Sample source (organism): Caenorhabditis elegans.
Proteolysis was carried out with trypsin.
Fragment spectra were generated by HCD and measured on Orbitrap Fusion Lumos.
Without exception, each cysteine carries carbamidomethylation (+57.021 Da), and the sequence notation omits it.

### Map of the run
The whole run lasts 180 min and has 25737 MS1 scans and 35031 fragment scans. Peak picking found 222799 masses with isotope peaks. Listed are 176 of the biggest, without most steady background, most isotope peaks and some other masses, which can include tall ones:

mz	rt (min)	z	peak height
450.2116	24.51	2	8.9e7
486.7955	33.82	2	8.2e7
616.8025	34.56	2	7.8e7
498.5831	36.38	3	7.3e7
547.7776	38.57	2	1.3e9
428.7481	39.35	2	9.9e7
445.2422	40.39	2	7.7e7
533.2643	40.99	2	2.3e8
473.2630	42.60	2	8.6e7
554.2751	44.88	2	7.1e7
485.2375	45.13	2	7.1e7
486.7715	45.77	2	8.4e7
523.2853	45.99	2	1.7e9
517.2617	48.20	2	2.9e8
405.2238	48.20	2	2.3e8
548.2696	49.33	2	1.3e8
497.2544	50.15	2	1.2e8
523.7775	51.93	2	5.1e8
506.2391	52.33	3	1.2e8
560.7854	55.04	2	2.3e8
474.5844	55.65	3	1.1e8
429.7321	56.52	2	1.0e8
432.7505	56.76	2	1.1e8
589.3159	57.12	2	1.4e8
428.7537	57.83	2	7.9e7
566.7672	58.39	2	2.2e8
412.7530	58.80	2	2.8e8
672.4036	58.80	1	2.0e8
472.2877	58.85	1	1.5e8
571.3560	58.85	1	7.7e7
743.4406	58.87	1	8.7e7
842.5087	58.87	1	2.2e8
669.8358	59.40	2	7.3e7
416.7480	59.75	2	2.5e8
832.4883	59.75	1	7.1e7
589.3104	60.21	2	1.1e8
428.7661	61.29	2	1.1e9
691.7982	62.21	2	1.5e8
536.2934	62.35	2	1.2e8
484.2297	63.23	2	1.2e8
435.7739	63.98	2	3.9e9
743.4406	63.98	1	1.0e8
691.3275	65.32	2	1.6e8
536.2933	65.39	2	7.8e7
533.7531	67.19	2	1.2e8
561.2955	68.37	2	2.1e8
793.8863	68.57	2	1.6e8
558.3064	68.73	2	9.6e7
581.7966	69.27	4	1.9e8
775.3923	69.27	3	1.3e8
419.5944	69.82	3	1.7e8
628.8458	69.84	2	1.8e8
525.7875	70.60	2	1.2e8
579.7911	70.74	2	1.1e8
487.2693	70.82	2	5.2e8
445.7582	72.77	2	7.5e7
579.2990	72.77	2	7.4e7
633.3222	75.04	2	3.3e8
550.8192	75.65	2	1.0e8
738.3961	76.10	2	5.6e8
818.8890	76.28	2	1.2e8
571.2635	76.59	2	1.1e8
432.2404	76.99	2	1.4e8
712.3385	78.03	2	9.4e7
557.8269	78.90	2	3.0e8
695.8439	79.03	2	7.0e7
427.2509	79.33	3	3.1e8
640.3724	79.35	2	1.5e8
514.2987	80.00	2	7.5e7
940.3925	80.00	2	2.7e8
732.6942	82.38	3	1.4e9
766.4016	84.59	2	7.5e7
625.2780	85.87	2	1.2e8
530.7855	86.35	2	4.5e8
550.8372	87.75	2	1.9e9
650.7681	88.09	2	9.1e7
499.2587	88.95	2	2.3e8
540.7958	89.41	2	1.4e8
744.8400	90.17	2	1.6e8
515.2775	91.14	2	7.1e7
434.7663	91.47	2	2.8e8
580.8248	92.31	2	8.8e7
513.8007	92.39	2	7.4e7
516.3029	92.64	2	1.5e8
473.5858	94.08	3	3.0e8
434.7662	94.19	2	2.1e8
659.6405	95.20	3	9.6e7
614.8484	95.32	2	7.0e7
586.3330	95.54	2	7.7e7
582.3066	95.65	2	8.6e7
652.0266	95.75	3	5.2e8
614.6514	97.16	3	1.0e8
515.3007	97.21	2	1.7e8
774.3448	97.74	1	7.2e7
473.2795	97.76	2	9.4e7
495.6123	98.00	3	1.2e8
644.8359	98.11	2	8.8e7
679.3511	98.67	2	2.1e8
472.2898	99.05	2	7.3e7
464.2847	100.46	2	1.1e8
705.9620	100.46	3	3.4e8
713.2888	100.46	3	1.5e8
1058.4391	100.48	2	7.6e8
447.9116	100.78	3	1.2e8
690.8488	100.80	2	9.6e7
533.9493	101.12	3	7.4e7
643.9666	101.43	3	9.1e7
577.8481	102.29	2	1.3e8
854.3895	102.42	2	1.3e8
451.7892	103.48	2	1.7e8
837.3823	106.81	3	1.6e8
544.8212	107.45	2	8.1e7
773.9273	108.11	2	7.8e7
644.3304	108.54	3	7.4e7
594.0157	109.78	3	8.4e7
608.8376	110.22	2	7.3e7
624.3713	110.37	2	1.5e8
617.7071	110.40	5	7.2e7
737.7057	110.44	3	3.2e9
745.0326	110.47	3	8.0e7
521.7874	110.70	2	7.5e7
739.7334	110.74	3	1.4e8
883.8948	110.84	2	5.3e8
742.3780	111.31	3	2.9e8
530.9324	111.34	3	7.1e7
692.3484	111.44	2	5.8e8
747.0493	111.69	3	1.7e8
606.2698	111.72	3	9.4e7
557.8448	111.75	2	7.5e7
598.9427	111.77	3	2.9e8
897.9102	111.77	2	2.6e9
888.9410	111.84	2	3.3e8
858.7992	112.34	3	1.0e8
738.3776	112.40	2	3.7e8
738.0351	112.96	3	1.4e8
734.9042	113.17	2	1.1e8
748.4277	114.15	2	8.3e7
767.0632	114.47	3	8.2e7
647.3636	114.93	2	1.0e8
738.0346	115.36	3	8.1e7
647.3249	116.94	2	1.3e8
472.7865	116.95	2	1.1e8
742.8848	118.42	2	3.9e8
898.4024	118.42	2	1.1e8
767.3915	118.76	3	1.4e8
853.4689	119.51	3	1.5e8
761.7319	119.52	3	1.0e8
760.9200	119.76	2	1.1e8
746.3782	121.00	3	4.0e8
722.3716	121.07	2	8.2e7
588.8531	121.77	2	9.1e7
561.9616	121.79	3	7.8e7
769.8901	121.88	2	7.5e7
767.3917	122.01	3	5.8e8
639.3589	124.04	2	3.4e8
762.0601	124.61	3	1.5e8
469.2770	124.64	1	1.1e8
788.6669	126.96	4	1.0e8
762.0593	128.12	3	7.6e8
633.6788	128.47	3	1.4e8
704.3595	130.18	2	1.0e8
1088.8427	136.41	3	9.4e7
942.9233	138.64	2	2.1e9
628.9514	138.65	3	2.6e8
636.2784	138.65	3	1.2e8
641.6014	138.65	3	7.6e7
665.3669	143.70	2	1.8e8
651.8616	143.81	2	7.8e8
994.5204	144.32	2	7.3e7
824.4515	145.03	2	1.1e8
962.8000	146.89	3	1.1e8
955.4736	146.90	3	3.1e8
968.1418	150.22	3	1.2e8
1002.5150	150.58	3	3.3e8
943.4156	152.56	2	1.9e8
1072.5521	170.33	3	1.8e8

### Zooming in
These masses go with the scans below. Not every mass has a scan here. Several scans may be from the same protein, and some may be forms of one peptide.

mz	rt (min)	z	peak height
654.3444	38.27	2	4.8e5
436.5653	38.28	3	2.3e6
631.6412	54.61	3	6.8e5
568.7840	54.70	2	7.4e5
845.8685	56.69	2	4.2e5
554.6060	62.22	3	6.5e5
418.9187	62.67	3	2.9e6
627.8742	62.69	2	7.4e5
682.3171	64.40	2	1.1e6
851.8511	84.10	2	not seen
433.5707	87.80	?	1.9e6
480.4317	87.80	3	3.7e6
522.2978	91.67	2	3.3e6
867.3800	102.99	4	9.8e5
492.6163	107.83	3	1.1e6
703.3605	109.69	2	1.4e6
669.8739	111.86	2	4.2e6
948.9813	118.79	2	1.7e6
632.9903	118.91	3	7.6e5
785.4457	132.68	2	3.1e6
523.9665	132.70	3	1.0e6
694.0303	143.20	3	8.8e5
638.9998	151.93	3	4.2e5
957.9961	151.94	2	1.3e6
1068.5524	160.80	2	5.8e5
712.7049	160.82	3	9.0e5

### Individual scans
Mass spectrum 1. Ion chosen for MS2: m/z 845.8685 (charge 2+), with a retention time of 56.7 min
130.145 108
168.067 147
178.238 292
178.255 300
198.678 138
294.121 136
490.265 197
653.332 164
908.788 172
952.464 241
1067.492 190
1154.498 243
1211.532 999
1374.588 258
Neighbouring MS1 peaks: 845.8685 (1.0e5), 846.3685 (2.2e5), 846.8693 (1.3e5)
Candidates:
1. GTTGYGSDNNAYDTVR, probable, 90%
Fragment matches: 490.265 is y4 | 653.332 is y5 | 952.464 is y8 | 1067.492 is y9 | 1154.498 is y10 | 1211.532 is y11 | 1374.588 is y12

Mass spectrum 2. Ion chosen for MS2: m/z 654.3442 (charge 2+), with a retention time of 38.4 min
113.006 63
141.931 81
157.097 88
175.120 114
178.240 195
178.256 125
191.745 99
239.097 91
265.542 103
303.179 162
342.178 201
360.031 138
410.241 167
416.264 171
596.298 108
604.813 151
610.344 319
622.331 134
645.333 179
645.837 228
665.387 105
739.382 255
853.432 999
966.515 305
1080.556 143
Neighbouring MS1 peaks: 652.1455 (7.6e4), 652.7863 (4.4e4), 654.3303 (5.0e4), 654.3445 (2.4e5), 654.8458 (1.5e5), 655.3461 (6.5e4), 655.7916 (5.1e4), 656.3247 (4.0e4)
Candidates:
1. VGANINEGHLQR, confident, 99%
Fragment matches: 175.120 is y1 | 303.179 is y2 | 416.264 is y3 | 610.344 is y5 | 739.382 is y6 | 853.432 is y7 | 966.515 is y8 | 1080.556 is y9 | 604.813 is y11^2 | 157.097 is b2 | 342.178 is b4 | 596.298 is y11-NH3^2 | 645.837 is prec-NH3^2

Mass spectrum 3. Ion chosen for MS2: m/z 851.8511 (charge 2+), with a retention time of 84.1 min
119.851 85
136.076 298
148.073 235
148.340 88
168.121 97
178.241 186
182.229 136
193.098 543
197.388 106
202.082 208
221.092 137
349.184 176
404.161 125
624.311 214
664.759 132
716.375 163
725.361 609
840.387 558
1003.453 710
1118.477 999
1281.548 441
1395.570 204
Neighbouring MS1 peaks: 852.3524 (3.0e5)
Candidates:
1. GYSNYDYDTFQSSR, confident, 99%
Fragment matches: 349.184 is y3 | 624.311 is y5 | 725.361 is y6 | 840.387 is y7 | 1003.453 is y8 | 1118.477 is y9 | 1281.548 is y10 | 1395.570 is y11 | 221.092 is b2 | 404.161 is b4-H2O | 193.098 is a2 | 202.082 is internal SN | 136.076 is imm Y

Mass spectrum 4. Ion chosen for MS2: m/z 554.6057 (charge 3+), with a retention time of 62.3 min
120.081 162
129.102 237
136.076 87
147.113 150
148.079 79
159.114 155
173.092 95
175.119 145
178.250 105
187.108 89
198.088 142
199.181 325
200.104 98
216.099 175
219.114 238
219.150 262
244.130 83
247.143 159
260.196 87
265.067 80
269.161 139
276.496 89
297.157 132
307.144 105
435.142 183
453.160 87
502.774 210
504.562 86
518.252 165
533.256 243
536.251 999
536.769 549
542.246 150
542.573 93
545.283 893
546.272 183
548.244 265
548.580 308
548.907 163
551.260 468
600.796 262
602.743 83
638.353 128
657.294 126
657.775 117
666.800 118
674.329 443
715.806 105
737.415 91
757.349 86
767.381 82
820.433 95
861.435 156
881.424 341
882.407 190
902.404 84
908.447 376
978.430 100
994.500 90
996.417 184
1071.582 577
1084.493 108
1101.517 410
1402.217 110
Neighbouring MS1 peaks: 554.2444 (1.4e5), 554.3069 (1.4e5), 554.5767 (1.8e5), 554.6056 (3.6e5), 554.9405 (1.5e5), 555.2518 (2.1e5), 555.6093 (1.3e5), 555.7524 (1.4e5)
Candidates:
1. GASVFVAQDNHFQNK, confident, 99%
Fragment matches: 147.113 is y1 | 902.404 is y7 | 1101.517 is y9 | 551.260 is y9^2 | 600.796 is y10^2 | 674.329 is y11^2 | 767.381 is y13^2 | 216.099 is b3 | 129.102 is y1-H2O | 244.130 is y2-NH3 | 1084.493 is y9-NH3 | 542.246 is y9-H2O^2 | 198.088 is b3-H2O | 297.157 is b4-H2O | 120.081 is imm F

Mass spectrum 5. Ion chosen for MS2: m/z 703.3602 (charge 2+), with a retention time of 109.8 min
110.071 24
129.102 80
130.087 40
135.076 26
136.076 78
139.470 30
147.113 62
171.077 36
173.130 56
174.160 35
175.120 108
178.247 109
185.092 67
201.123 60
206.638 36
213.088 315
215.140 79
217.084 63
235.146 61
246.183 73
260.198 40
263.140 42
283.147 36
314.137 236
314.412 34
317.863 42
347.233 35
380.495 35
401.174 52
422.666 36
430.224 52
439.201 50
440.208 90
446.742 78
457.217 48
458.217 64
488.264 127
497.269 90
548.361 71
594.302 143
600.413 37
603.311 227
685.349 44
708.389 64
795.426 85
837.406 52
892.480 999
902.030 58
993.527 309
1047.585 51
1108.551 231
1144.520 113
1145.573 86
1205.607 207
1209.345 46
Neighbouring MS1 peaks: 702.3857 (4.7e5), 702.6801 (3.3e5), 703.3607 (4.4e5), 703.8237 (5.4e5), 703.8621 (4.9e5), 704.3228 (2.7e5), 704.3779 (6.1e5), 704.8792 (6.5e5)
Candidates:
1. LSPDTPSCFLIR, confident, 99%
Fragment matches: 175.120 is y1 | 548.361 is y4 | 708.389 is y5 | 795.426 is y6 | 892.480 is y7 | 446.742 is y7^2 | 993.527 is y8 | 497.269 is y8^2 | 1108.551 is y9 | 1205.607 is y10 | 603.311 is y10^2 | 201.123 is b2 | 488.264 is y8-H2O^2 | 594.302 is y10-H2O^2 | 173.130 is a2 | 185.092 is internal SP | 213.088 is internal PD | 217.084 is internal DT | 314.137 is internal PDT

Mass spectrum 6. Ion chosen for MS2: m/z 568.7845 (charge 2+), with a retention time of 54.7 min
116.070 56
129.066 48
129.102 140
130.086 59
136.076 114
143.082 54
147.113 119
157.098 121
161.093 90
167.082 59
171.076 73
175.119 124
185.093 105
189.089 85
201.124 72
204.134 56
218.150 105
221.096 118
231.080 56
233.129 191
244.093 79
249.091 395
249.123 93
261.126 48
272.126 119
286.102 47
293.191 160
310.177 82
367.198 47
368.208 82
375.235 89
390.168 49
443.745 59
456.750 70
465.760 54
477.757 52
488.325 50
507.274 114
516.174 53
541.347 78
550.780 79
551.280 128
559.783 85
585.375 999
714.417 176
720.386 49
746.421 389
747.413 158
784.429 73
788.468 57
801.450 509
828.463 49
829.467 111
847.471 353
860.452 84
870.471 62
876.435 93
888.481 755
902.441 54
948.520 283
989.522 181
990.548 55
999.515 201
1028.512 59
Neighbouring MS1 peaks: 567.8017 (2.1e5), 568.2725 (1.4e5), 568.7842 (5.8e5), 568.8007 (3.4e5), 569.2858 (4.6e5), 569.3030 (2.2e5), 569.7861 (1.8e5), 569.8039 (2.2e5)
Candidates:
1. M(ox)TSSEPLSIR, confident, 99%
Fragment matches: 175.119 is y1 | 375.235 is y3 | 488.325 is y4 | 585.375 is y5 | 293.191 is y5^2 | 714.417 is y6 | 801.450 is y7 | 888.481 is y8 | 989.522 is y9 | 249.091 is b2 | 784.429 is y7-NH3 | 870.471 is y8-H2O | 185.093 is b2-CH4SO | 231.080 is b2-H2O | 272.126 is b3-CH4SO | 221.096 is a2 | 559.783 is prec-H2O^2 | 161.093 is internal TS-CO | 171.076 is internal TS-H2O | 189.089 is internal TS | 201.124 is internal LS

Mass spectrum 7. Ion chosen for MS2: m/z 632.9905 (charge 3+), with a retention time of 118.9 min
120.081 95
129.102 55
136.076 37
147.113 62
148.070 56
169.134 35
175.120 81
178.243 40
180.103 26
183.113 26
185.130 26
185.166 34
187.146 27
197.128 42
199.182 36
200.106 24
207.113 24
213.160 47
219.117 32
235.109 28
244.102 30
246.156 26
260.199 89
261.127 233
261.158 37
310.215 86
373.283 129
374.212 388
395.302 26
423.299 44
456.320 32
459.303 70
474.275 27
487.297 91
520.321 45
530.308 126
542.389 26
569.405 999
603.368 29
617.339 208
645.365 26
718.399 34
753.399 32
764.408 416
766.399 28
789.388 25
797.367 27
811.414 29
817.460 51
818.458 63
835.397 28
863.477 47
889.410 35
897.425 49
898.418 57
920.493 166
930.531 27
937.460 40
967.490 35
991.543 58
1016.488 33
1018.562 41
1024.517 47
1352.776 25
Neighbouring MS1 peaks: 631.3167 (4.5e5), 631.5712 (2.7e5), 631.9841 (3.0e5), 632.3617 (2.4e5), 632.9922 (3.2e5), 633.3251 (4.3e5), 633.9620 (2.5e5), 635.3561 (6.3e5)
Candidates:
1. ANNTTYGLAAGVFSGNLAR, confident, 99%
Fragment matches: 175.120 is y1 | 246.156 is y2 | 530.308 is y5 | 617.339 is y6 | 764.408 is y7 | 863.477 is y8 | 920.493 is y9 | 991.543 is y10 | 835.397 is b8 | 889.410 is b9-NH3 | 1016.488 is b11-H2O | 120.081 is imm F | 136.076 is imm Y

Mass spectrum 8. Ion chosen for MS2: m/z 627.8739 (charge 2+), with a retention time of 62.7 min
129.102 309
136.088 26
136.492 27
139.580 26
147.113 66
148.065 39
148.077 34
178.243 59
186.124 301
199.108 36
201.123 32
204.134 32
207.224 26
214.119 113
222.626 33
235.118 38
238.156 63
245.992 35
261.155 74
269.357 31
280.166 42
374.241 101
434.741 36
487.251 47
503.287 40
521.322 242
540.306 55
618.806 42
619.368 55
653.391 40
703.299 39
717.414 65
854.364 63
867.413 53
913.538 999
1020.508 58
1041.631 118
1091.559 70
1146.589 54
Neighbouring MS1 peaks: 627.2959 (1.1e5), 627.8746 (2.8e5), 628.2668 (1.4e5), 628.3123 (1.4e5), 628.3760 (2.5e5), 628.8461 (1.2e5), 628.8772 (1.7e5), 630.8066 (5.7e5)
Candidates:
1. NVKPVTLELGGK, confident, 99%
Fragment matches: 147.113 is y1 | 204.134 is y2 | 261.155 is y3 | 374.241 is y4 | 503.287 is y5 | 717.414 is y7 | 913.538 is y9 | 1041.631 is y10 | 521.322 is y10^2 | 214.119 is b2 | 129.102 is y1-H2O | 186.124 is a2 | 619.368 is prec-NH3^2 | 201.123 is internal VT | 540.306 is internal PVTLE | 653.391 is internal PVTLEL

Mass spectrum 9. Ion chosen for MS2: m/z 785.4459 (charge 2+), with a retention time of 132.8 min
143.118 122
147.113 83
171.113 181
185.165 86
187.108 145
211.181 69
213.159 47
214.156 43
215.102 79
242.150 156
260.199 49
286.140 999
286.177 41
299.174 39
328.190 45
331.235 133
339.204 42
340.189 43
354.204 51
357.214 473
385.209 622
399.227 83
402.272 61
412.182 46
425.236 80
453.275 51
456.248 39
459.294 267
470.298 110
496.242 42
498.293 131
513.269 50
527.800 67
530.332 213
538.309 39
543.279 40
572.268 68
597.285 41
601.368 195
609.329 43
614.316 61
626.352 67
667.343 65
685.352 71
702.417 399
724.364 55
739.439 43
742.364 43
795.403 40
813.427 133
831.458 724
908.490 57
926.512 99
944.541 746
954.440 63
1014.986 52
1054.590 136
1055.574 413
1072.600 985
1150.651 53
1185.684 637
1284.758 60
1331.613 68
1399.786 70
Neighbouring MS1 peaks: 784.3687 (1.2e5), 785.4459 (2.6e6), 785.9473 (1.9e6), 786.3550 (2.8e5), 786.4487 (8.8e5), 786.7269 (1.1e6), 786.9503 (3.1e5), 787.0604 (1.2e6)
Candidates:
1. GLDVIQLETAAGAAIK, confident, 99%
Fragment matches: 147.113 is y1 | 260.199 is y2 | 331.235 is y3 | 402.272 is y4 | 459.294 is y5 | 530.332 is y6 | 601.368 is y7 | 702.417 is y8 | 831.458 is y9 | 944.541 is y10 | 1072.600 is y11 | 1185.684 is y12 | 1284.758 is y13 | 1399.786 is y14 | 171.113 is b2 | 286.140 is b3 | 385.209 is b4 | 498.293 is b5 | 626.352 is b6 | 739.439 is b7 | 1054.590 is y11-H2O | 1055.574 is y11-NH3 | 527.800 is y11-H2O^2 | 609.329 is b6-NH3 | 143.118 is a2 | 357.214 is a4 | 470.298 is a5 | 185.165 is internal VI-CO | 187.108 is internal DV-CO | 213.159 is internal VI | 214.156 is internal IQ-CO | 215.102 is internal DV | 242.150 is internal IQ | 328.190 is internal LDV | 456.248 is internal DVIQ

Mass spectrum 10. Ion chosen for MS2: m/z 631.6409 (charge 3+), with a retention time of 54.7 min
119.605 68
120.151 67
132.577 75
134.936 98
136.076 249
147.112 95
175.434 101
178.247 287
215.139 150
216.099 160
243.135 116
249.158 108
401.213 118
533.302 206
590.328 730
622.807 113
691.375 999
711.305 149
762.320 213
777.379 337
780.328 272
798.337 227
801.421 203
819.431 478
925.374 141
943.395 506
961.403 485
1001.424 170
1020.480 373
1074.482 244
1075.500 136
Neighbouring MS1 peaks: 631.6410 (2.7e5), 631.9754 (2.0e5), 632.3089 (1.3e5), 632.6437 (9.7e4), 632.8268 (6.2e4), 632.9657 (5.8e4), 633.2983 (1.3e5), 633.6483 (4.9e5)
Candidates:
1. EAAHQSSSYLQTGGTLSR, probable, 90%
Fragment matches: 533.302 is y5 | 590.328 is y6 | 691.375 is y7 | 819.431 is y8 | 711.305 is b7 | 798.337 is b8 | 961.403 is b9 | 1074.482 is b10 | 801.421 is y8-H2O | 401.213 is y8-H2O^2 | 780.328 is b8-H2O | 943.395 is b9-H2O | 215.139 is internal TL | 216.099 is internal QS | 136.076 is imm Y

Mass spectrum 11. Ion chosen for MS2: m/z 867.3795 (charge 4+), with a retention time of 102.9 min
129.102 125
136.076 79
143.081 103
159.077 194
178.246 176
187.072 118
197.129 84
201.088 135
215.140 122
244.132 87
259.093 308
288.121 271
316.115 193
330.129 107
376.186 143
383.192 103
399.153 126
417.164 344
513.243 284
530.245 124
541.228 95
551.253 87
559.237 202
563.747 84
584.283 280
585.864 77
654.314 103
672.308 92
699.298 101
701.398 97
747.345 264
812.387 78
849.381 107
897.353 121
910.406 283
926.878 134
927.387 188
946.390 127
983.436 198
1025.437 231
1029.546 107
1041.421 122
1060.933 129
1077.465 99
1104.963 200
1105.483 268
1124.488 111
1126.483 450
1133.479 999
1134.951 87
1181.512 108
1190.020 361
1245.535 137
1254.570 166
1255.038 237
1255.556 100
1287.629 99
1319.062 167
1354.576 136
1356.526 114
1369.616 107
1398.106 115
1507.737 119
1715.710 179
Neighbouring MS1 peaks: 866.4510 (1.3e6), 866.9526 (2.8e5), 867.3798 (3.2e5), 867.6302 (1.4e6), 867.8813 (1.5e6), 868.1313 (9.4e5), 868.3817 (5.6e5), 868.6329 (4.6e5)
Candidates:
1. AATGEEISAEELGGADLHCGESGVTDYYAHNDK, confident, 99%
Fragment matches: 376.186 is y3 | 513.243 is y4 | 584.283 is y5 | 747.345 is y6 | 910.406 is y7 | 1025.437 is y8 | 1126.483 is y9 | 563.747 is y9^2 | 1369.616 is y12 | 1715.710 is y15 | 926.878 is y16^2 | 983.436 is y17^2 | 1104.963 is y20^2 | 1133.479 is y21^2 | 1190.020 is y22^2 | 1319.062 is y24^2 | 1354.576 is y25^2 | 1398.106 is y26^2 | 143.081 is b2 | 244.132 is b3 | 559.237 is b6 | 672.308 is b7 | 129.102 is y1-H2O | 1124.488 is y21-H2O^2 | 1181.512 is y22-NH3^2 | 1245.535 is y23-H2O^2 | 541.228 is b6-H2O | 654.314 is b7-H2O | 812.387 is b9-H2O | 159.077 is internal TG | 187.072 is internal GE | 201.088 is internal AE | 259.093 is internal EE | 288.121 is internal TGE | 316.115 is internal GEE | 330.129 is internal AEE | 417.164 is internal TGEE | 136.076 is imm Y | 927.387 is y16^2 iso1

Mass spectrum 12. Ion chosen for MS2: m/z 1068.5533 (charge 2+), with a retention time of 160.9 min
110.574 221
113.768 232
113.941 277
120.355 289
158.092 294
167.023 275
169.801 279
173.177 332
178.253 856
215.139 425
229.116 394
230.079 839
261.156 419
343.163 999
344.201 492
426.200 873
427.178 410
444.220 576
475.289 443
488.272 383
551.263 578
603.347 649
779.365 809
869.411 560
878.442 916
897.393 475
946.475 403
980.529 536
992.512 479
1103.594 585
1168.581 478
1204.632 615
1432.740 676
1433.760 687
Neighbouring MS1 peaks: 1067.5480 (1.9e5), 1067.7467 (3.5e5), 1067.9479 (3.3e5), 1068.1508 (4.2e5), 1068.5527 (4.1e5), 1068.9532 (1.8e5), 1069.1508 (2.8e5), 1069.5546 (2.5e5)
Candidates:
1. NDLTFLDLTMQQIQTLNK, probable, 90%
Fragment matches: 261.156 is y2 | 475.289 is y4 | 603.347 is y5 | 1103.594 is y9 | 1204.632 is y10 | 1432.740 is y12 | 230.079 is b2 | 343.163 is b3 | 426.200 is b4-H2O | 427.178 is b4-NH3

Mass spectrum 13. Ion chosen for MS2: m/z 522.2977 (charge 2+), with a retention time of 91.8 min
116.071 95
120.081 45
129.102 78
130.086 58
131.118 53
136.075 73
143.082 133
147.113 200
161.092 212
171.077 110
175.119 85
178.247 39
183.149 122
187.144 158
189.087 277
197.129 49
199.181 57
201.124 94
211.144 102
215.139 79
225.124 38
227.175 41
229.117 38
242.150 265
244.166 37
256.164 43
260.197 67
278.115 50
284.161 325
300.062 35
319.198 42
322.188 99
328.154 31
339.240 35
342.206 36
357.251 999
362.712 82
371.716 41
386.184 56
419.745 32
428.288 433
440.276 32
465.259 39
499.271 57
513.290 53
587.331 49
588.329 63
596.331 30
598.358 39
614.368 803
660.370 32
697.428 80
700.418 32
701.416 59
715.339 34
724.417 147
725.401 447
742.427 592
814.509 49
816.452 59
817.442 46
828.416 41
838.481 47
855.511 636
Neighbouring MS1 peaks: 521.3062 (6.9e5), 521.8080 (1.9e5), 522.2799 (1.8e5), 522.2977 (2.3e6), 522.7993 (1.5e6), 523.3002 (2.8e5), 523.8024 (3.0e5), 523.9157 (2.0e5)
Candidates:
1. STLQWAPIK, confident, 99%
Fragment matches: 147.113 is y1 | 260.197 is y2 | 357.251 is y3 | 428.288 is y4 | 614.368 is y5 | 742.427 is y6 | 371.716 is y6^2 | 855.511 is y7 | 189.087 is b2 | 129.102 is y1-H2O | 130.086 is y1-NH3 | 339.240 is y3-H2O | 725.401 is y6-NH3 | 838.481 is y7-NH3 | 419.745 is y7-NH3^2 | 171.077 is b2-H2O | 284.161 is b3-H2O | 161.092 is a2 | 513.290 is prec-H2O^2 | 183.149 is internal PI-CO | 187.144 is internal TL-CO | 197.129 is internal TL-H2O | 211.144 is internal PI | 215.139 is internal TL | 242.150 is internal LQ | 386.184 is internal QWA | 499.271 is internal LQWA

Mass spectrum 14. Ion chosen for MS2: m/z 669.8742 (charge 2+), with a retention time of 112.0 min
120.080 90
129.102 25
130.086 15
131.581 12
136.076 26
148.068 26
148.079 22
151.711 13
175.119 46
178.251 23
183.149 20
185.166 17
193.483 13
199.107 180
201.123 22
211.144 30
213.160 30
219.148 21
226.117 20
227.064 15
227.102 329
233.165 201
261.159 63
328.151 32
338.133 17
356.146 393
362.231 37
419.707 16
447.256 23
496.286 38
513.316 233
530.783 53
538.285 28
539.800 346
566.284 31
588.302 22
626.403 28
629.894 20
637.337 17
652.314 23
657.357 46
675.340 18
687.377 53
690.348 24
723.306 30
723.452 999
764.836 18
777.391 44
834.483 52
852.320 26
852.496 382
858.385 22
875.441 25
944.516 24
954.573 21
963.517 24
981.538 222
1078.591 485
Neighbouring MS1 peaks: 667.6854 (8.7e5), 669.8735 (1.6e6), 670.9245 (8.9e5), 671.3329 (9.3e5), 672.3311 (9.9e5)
Candidates:
1. FLPEEPLPLQR, confident, 99%
Fragment matches: 175.119 is y1 | 513.316 is y4 | 626.403 is y5 | 723.452 is y6 | 362.231 is y6^2 | 852.496 is y7 | 981.538 is y8 | 1078.591 is y9 | 539.800 is y9^2 | 261.159 is b2 | 496.286 is y4-NH3 | 834.483 is y7-H2O | 233.165 is a2 | 183.149 is internal LP-CO | 199.107 is internal PE-CO | 211.144 is internal LP | 227.102 is internal PE | 338.133 is internal PEE-H2O | 356.146 is internal PEE | 566.284 is internal PEEPL | 120.080 is imm F

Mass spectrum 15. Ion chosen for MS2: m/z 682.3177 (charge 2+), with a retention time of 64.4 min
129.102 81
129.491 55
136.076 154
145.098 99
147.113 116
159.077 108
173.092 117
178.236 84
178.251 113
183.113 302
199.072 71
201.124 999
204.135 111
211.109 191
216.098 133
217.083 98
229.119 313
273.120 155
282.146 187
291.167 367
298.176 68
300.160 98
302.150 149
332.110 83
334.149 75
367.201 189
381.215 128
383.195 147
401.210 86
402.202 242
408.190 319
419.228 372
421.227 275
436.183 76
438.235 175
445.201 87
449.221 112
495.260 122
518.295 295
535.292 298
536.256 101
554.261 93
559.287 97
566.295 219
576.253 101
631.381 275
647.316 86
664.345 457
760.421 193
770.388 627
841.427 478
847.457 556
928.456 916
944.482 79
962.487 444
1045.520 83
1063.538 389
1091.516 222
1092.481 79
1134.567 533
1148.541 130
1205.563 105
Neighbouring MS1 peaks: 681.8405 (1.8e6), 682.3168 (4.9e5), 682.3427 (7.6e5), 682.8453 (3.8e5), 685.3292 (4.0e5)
Candidates:
1. TGGGYSAGFAQGYK, confident, 99%
Fragment matches: 147.113 is y1 | 367.201 is y3 | 495.260 is y4 | 566.295 is y5 | 770.388 is y7 | 841.427 is y8 | 928.456 is y9 | 1091.516 is y10 | 1148.541 is y11 | 1205.563 is y12 | 159.077 is b2 | 216.098 is b3 | 273.120 is b4 | 436.183 is b5 | 129.102 is y1-H2O | 408.190 is a5 | 136.076 is imm Y

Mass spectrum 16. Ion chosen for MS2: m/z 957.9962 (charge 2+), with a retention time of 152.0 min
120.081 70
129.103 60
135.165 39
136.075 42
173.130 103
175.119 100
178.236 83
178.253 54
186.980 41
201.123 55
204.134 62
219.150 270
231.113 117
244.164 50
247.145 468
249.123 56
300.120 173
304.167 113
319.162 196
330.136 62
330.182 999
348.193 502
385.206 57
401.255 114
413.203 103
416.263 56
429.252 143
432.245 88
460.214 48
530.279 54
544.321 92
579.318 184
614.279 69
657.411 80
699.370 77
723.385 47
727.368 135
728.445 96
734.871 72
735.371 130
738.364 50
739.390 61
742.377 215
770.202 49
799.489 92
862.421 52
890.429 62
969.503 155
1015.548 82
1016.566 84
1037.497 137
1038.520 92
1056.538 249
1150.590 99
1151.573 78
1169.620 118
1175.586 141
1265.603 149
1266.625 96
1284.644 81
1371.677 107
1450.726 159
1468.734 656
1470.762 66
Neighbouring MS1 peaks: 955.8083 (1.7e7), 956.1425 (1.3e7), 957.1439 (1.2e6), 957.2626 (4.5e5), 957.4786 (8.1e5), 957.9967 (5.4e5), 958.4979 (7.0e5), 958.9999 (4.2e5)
Candidates:
1. VFTVPSDLSGGLYFLN(deam)GK, confident, 99%
Fragment matches: 204.134 is y2 | 319.162 is y3 | 432.245 is y4 | 579.318 is y5 | 742.377 is y6 | 969.503 is y9 | 1056.538 is y10 | 1169.620 is y11 | 1284.644 is y12 | 1371.677 is y13 | 1468.734 is y14 | 734.871 is y14^2 | 247.145 is b2 | 348.193 is b3 | 129.103 is y1-H2O | 1038.520 is y10-H2O | 1266.625 is y12-H2O | 1450.726 is y14-H2O | 330.182 is b3-H2O | 429.252 is b4-H2O | 219.150 is a2 | 173.130 is internal TV-CO | 201.123 is internal TV | 231.113 is internal FT-H2O | 249.123 is internal FT | 300.120 is internal PSD | 385.206 is internal TVPS | 413.203 is internal PSDL | 120.081 is imm F | 136.075 is imm Y

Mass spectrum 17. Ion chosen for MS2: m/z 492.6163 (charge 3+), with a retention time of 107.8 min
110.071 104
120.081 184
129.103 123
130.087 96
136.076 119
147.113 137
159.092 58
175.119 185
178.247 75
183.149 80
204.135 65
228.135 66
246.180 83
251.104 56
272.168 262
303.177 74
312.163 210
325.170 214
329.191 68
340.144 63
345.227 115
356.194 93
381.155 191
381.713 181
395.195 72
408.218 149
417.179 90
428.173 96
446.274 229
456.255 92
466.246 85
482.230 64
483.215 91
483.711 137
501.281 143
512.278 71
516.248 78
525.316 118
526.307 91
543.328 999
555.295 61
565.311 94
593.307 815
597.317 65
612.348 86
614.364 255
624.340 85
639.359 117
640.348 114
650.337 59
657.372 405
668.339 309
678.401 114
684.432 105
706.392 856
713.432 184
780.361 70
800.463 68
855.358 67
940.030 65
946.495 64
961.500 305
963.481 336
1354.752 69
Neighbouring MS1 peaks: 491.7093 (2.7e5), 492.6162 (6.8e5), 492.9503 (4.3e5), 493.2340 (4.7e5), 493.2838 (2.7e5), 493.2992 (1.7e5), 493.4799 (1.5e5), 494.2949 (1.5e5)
Candidates:
1. DAHGIVLINPTGLR, confident, 99%
Fragment matches: 175.119 is y1 | 345.227 is y3 | 446.274 is y4 | 543.328 is y5 | 272.168 is y5^2 | 657.372 is y6 | 329.191 is y6^2 | 381.155 is b4 | 593.307 is b6 | 706.392 is b7 | 525.316 is y5-H2O | 526.307 is y5-NH3 | 639.359 is y6-H2O | 640.348 is y6-NH3 | 565.311 is a6 | 678.401 is a7 | 228.135 is internal IN | 110.071 is imm H

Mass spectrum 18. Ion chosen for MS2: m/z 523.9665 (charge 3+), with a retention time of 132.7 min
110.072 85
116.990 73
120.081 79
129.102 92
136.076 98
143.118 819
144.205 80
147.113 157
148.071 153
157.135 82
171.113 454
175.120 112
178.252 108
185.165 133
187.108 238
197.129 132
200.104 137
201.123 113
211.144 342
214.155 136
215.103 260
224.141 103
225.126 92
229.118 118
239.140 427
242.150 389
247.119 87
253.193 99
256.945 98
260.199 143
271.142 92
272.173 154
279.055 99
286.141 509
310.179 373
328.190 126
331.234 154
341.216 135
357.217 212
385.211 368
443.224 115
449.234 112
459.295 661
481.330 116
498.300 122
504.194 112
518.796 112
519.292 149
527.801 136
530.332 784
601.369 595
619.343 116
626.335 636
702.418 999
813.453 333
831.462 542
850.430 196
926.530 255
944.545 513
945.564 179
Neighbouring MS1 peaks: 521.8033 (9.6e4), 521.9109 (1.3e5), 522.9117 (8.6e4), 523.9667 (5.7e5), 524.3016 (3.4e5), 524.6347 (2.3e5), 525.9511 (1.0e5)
Same neutral mass as scan 9, at another charge and at about the same time. Recurring here: that scan's y2, y3, y5, y6, y7, y8, y9 and y10.
Candidates:
1. GLDVIQLETAAGAAIK, confident, 99%
Fragment matches: 147.113 is y1 | 260.199 is y2 | 331.234 is y3 | 459.295 is y5 | 530.332 is y6 | 601.369 is y7 | 702.418 is y8 | 831.462 is y9 | 944.545 is y10 | 171.113 is b2 | 286.141 is b3 | 385.211 is b4 | 498.300 is b5 | 129.102 is y1-H2O | 813.453 is y9-H2O | 926.530 is y10-H2O | 527.801 is y11-H2O^2 | 143.118 is a2 | 357.217 is a4 | 187.108 is internal DV-CO | 200.104 is internal AAG | 201.123 is internal LD-CO | 214.155 is internal IQ-CO | 215.103 is internal DV | 229.118 is internal LD | 242.150 is internal IQ | 271.142 is internal AAGA | 328.190 is internal LDV

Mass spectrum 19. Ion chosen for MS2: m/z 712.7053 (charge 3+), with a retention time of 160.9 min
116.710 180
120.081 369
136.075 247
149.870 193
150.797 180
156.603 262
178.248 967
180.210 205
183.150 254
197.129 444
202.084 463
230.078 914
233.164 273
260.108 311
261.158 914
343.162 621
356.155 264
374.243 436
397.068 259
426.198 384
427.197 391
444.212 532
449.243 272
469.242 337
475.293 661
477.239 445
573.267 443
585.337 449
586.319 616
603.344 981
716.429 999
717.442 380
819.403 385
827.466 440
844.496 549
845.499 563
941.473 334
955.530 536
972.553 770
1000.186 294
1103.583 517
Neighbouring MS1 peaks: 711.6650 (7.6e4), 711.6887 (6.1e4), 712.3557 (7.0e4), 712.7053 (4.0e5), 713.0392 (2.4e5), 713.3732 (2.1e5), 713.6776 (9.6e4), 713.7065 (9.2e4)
Same neutral mass as scan 12, at another charge and at about the same time. Recurring here: that scan's b2, b3, y2, y4, y5 and y9.
Candidates:
1. NDLTFLDLTMQQIQTLNK, confident, 99%
Fragment matches: 261.158 is y2 | 374.243 is y3 | 475.293 is y4 | 603.344 is y5 | 716.429 is y6 | 844.496 is y7 | 972.553 is y8 | 1103.583 is y9 | 230.078 is b2 | 343.162 is b3 | 444.212 is b4 | 819.403 is b7 | 585.337 is y5-H2O | 586.319 is y5-NH3 | 827.466 is y7-NH3 | 955.530 is y8-NH3 | 426.198 is b4-H2O | 573.267 is b5-H2O | 202.084 is a2 | 260.108 is internal MQ | 477.239 is internal DLTF | 120.081 is imm F | 845.499 is y7 iso1

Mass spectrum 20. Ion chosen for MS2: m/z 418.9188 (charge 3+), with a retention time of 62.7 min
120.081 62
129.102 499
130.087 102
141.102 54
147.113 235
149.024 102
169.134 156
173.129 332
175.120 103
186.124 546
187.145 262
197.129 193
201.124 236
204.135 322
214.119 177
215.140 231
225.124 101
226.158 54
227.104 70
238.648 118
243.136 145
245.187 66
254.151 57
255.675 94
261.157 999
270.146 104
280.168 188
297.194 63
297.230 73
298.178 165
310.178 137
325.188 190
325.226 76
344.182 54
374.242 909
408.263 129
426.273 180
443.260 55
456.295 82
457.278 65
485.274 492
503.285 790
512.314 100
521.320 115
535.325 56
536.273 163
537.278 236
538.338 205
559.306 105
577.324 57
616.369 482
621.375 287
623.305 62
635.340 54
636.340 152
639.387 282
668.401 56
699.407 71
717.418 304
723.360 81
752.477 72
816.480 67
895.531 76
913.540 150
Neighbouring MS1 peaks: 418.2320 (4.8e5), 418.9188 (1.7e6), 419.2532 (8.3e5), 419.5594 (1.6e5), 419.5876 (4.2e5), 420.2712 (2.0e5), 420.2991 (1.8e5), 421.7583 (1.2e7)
Same neutral mass as scan 8, in a different charge state and at about the same time. Recurring here: that scan's y1, y2, y3, y4, y5, y7, y9 and y10^2.
Candidates:
1. NVKPVTLELGGK, confident, 99%
Fragment matches: 147.113 is y1 | 204.135 is y2 | 261.157 is y3 | 374.242 is y4 | 503.285 is y5 | 616.369 is y6 | 717.418 is y7 | 816.480 is y8 | 913.540 is y9 | 457.278 is y9^2 | 521.320 is y10^2 | 214.119 is b2 | 538.338 is b5 | 639.387 is b6 | 752.477 is b7 | 129.102 is y1-H2O | 130.087 is y1-NH3 | 485.274 is y5-H2O | 699.407 is y7-H2O | 895.531 is y9-H2O | 512.314 is y10-H2O^2 | 325.188 is b3-NH3 | 621.375 is b6-H2O | 186.124 is a2 | 169.134 is internal PV-CO | 173.129 is internal VT-CO | 187.145 is internal TL-CO | 197.129 is internal PV | 201.124 is internal VT | 215.140 is internal TL | 225.124 is internal LE-H2O | 226.158 is internal KP | 243.136 is internal LE | 280.168 is internal PVT-H2O | 298.178 is internal PVT | 325.226 is internal VKP | 344.182 is internal TLE | 426.273 is internal KPVT

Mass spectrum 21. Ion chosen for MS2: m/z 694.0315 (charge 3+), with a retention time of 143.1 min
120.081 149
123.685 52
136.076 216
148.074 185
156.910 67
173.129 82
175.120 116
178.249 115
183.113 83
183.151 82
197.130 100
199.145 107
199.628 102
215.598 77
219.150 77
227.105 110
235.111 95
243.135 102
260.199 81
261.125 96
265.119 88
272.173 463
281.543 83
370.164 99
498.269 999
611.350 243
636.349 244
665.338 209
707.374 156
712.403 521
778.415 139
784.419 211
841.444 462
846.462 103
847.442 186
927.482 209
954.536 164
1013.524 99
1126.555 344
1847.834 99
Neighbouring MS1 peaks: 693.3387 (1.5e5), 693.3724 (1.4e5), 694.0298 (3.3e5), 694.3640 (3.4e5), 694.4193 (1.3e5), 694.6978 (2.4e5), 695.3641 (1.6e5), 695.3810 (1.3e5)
Candidates:
1. IPYYVAASFNLETLPEPR, confident, 99%
Fragment matches: 175.120 is y1 | 272.173 is y2 | 498.269 is y4 | 611.350 is y5 | 712.403 is y6 | 841.444 is y7 | 954.536 is y8 | 636.349 is b5 | 707.374 is b6 | 778.415 is b7 | 1126.555 is b10 | 847.442 is b8-H2O | 183.151 is a2 | 227.105 is internal PE | 243.135 is internal LE | 261.125 is internal PY | 120.081 is imm F | 136.076 is imm Y

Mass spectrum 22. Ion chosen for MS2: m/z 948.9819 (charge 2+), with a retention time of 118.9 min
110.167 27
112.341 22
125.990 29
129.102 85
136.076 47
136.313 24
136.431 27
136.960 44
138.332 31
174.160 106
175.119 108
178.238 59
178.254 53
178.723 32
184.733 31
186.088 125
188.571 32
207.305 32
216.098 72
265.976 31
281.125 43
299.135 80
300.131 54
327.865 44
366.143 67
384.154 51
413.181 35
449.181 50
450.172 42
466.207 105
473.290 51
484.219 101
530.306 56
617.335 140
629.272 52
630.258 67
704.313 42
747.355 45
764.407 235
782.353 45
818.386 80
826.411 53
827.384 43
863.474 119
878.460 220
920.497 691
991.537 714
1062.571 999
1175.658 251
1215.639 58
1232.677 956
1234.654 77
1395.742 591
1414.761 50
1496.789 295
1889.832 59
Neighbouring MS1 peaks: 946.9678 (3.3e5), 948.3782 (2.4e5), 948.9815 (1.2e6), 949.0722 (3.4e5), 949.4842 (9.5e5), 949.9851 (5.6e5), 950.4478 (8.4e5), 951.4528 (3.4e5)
Same neutral mass as scan 7, in a different charge state and at about the same time. Shared peaks include that scan's y1, y5, y6, y7, y8, y9 and y10.
Candidates:
1. ANNTTYGLAAGVFSGNLAR, confident, 99%
Fragment matches: 175.119 is y1 | 530.306 is y5 | 617.335 is y6 | 764.407 is y7 | 863.474 is y8 | 920.497 is y9 | 991.537 is y10 | 1062.571 is y11 | 1175.658 is y12 | 1232.677 is y13 | 1395.742 is y14 | 1496.789 is y15 | 186.088 is b2 | 300.131 is b3 | 384.154 is b4-NH3 | 484.219 is b5-H2O | 216.098 is internal NT | 136.076 is imm Y

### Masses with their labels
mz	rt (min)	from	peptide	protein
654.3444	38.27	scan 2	VGANINEGHLQR	alh-12
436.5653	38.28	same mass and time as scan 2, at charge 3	VGANINEGHLQR	alh-12
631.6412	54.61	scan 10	EAAHQSSSYLQTGGTLSR	let-805
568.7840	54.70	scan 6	M(ox)TSSEPLSIR	let-805
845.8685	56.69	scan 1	GTTGYGSDNNAYDTVR	let-805
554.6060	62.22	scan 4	GASVFVAQDNHFQNK	AB hydrolase-1 domain-containing protein (Q9N4E2)
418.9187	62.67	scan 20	NVKPVTLELGGK	alh-12
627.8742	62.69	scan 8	NVKPVTLELGGK	alh-12
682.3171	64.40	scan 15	TGGGYSAGFAQGYK	let-805
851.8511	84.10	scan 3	GYSNYDYDTFQSSR	let-805
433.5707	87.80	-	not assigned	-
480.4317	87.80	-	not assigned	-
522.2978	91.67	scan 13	STLQWAPIK	mccc-2
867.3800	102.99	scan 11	AATGEEISAEELGGADLHCGESGVTDYYAHNDK	mccc-2
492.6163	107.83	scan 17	DAHGIVLINPTGLR	AB hydrolase-1 domain-containing protein (Q9N4E2)
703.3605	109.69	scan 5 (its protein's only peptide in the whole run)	LSPDTPSCFLIR	ckb-4 (rests on one peptide)
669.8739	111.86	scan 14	FLPEEPLPLQR	moma-1
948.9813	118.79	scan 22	ANNTTYGLAAGVFSGNLAR	alh-12
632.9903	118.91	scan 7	ANNTTYGLAAGVFSGNLAR	alh-12
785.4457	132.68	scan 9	GLDVIQLETAAGAAIK	rml-1
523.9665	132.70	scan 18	GLDVIQLETAAGAAIK	rml-1
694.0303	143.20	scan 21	IPYYVAASFNLETLPEPR	let-805
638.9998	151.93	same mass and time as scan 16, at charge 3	VFTVPSDLSGGLYFLN(deam)GK	alh-12
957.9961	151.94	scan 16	VFTVPSDLSGGLYFLN(deam)GK	alh-12
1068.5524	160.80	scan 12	NDLTFLDLTMQQIQTLNK	rml-1
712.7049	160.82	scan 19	NDLTFLDLTMQQIQTLNK	rml-1

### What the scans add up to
- Scans 1, 3, 6, 10, 15 and 21: 6 peptides of Fibronectin type-III domain-containing protein (let-805, Q9UB28). These scans cover residues 3760-3769, 3836-3853, 4050-4063, 4221-4238, 4330-4345 and 4350-4363 of its 4450 residues.
- Scans 2, 7, 8, 16, 20 and 22: 4 peptides of Aldehyde dehydrogenase domain-containing protein (alh-12, Q7Z1Q3). These scans cover residues 2-19, 252-263, 333-344 and 416-434 of its 499 residues.
- Scans 4 and 17: 2 peptides of AB hydrolase-1 domain-containing protein (CELE_Y73C8B.3, Q9N4E2). These scans cover residues 148-161 and 290-304 of its 328 residues.
- Scans 9, 12, 18 and 19: 2 peptides of UTP--glucose-1-phosphate uridylyltransferase (rml-1, Q9XUS5). These scans cover residues 149-166 and 376-391 of its 522 residues.
- Scans 11 and 13: 2 peptides of Probable methylcrotonoyl-CoA carboxylase beta chain, mitochondrial (mccc-2, P34385). These scans cover residues 69-77 and 294-326 of its 608 residues.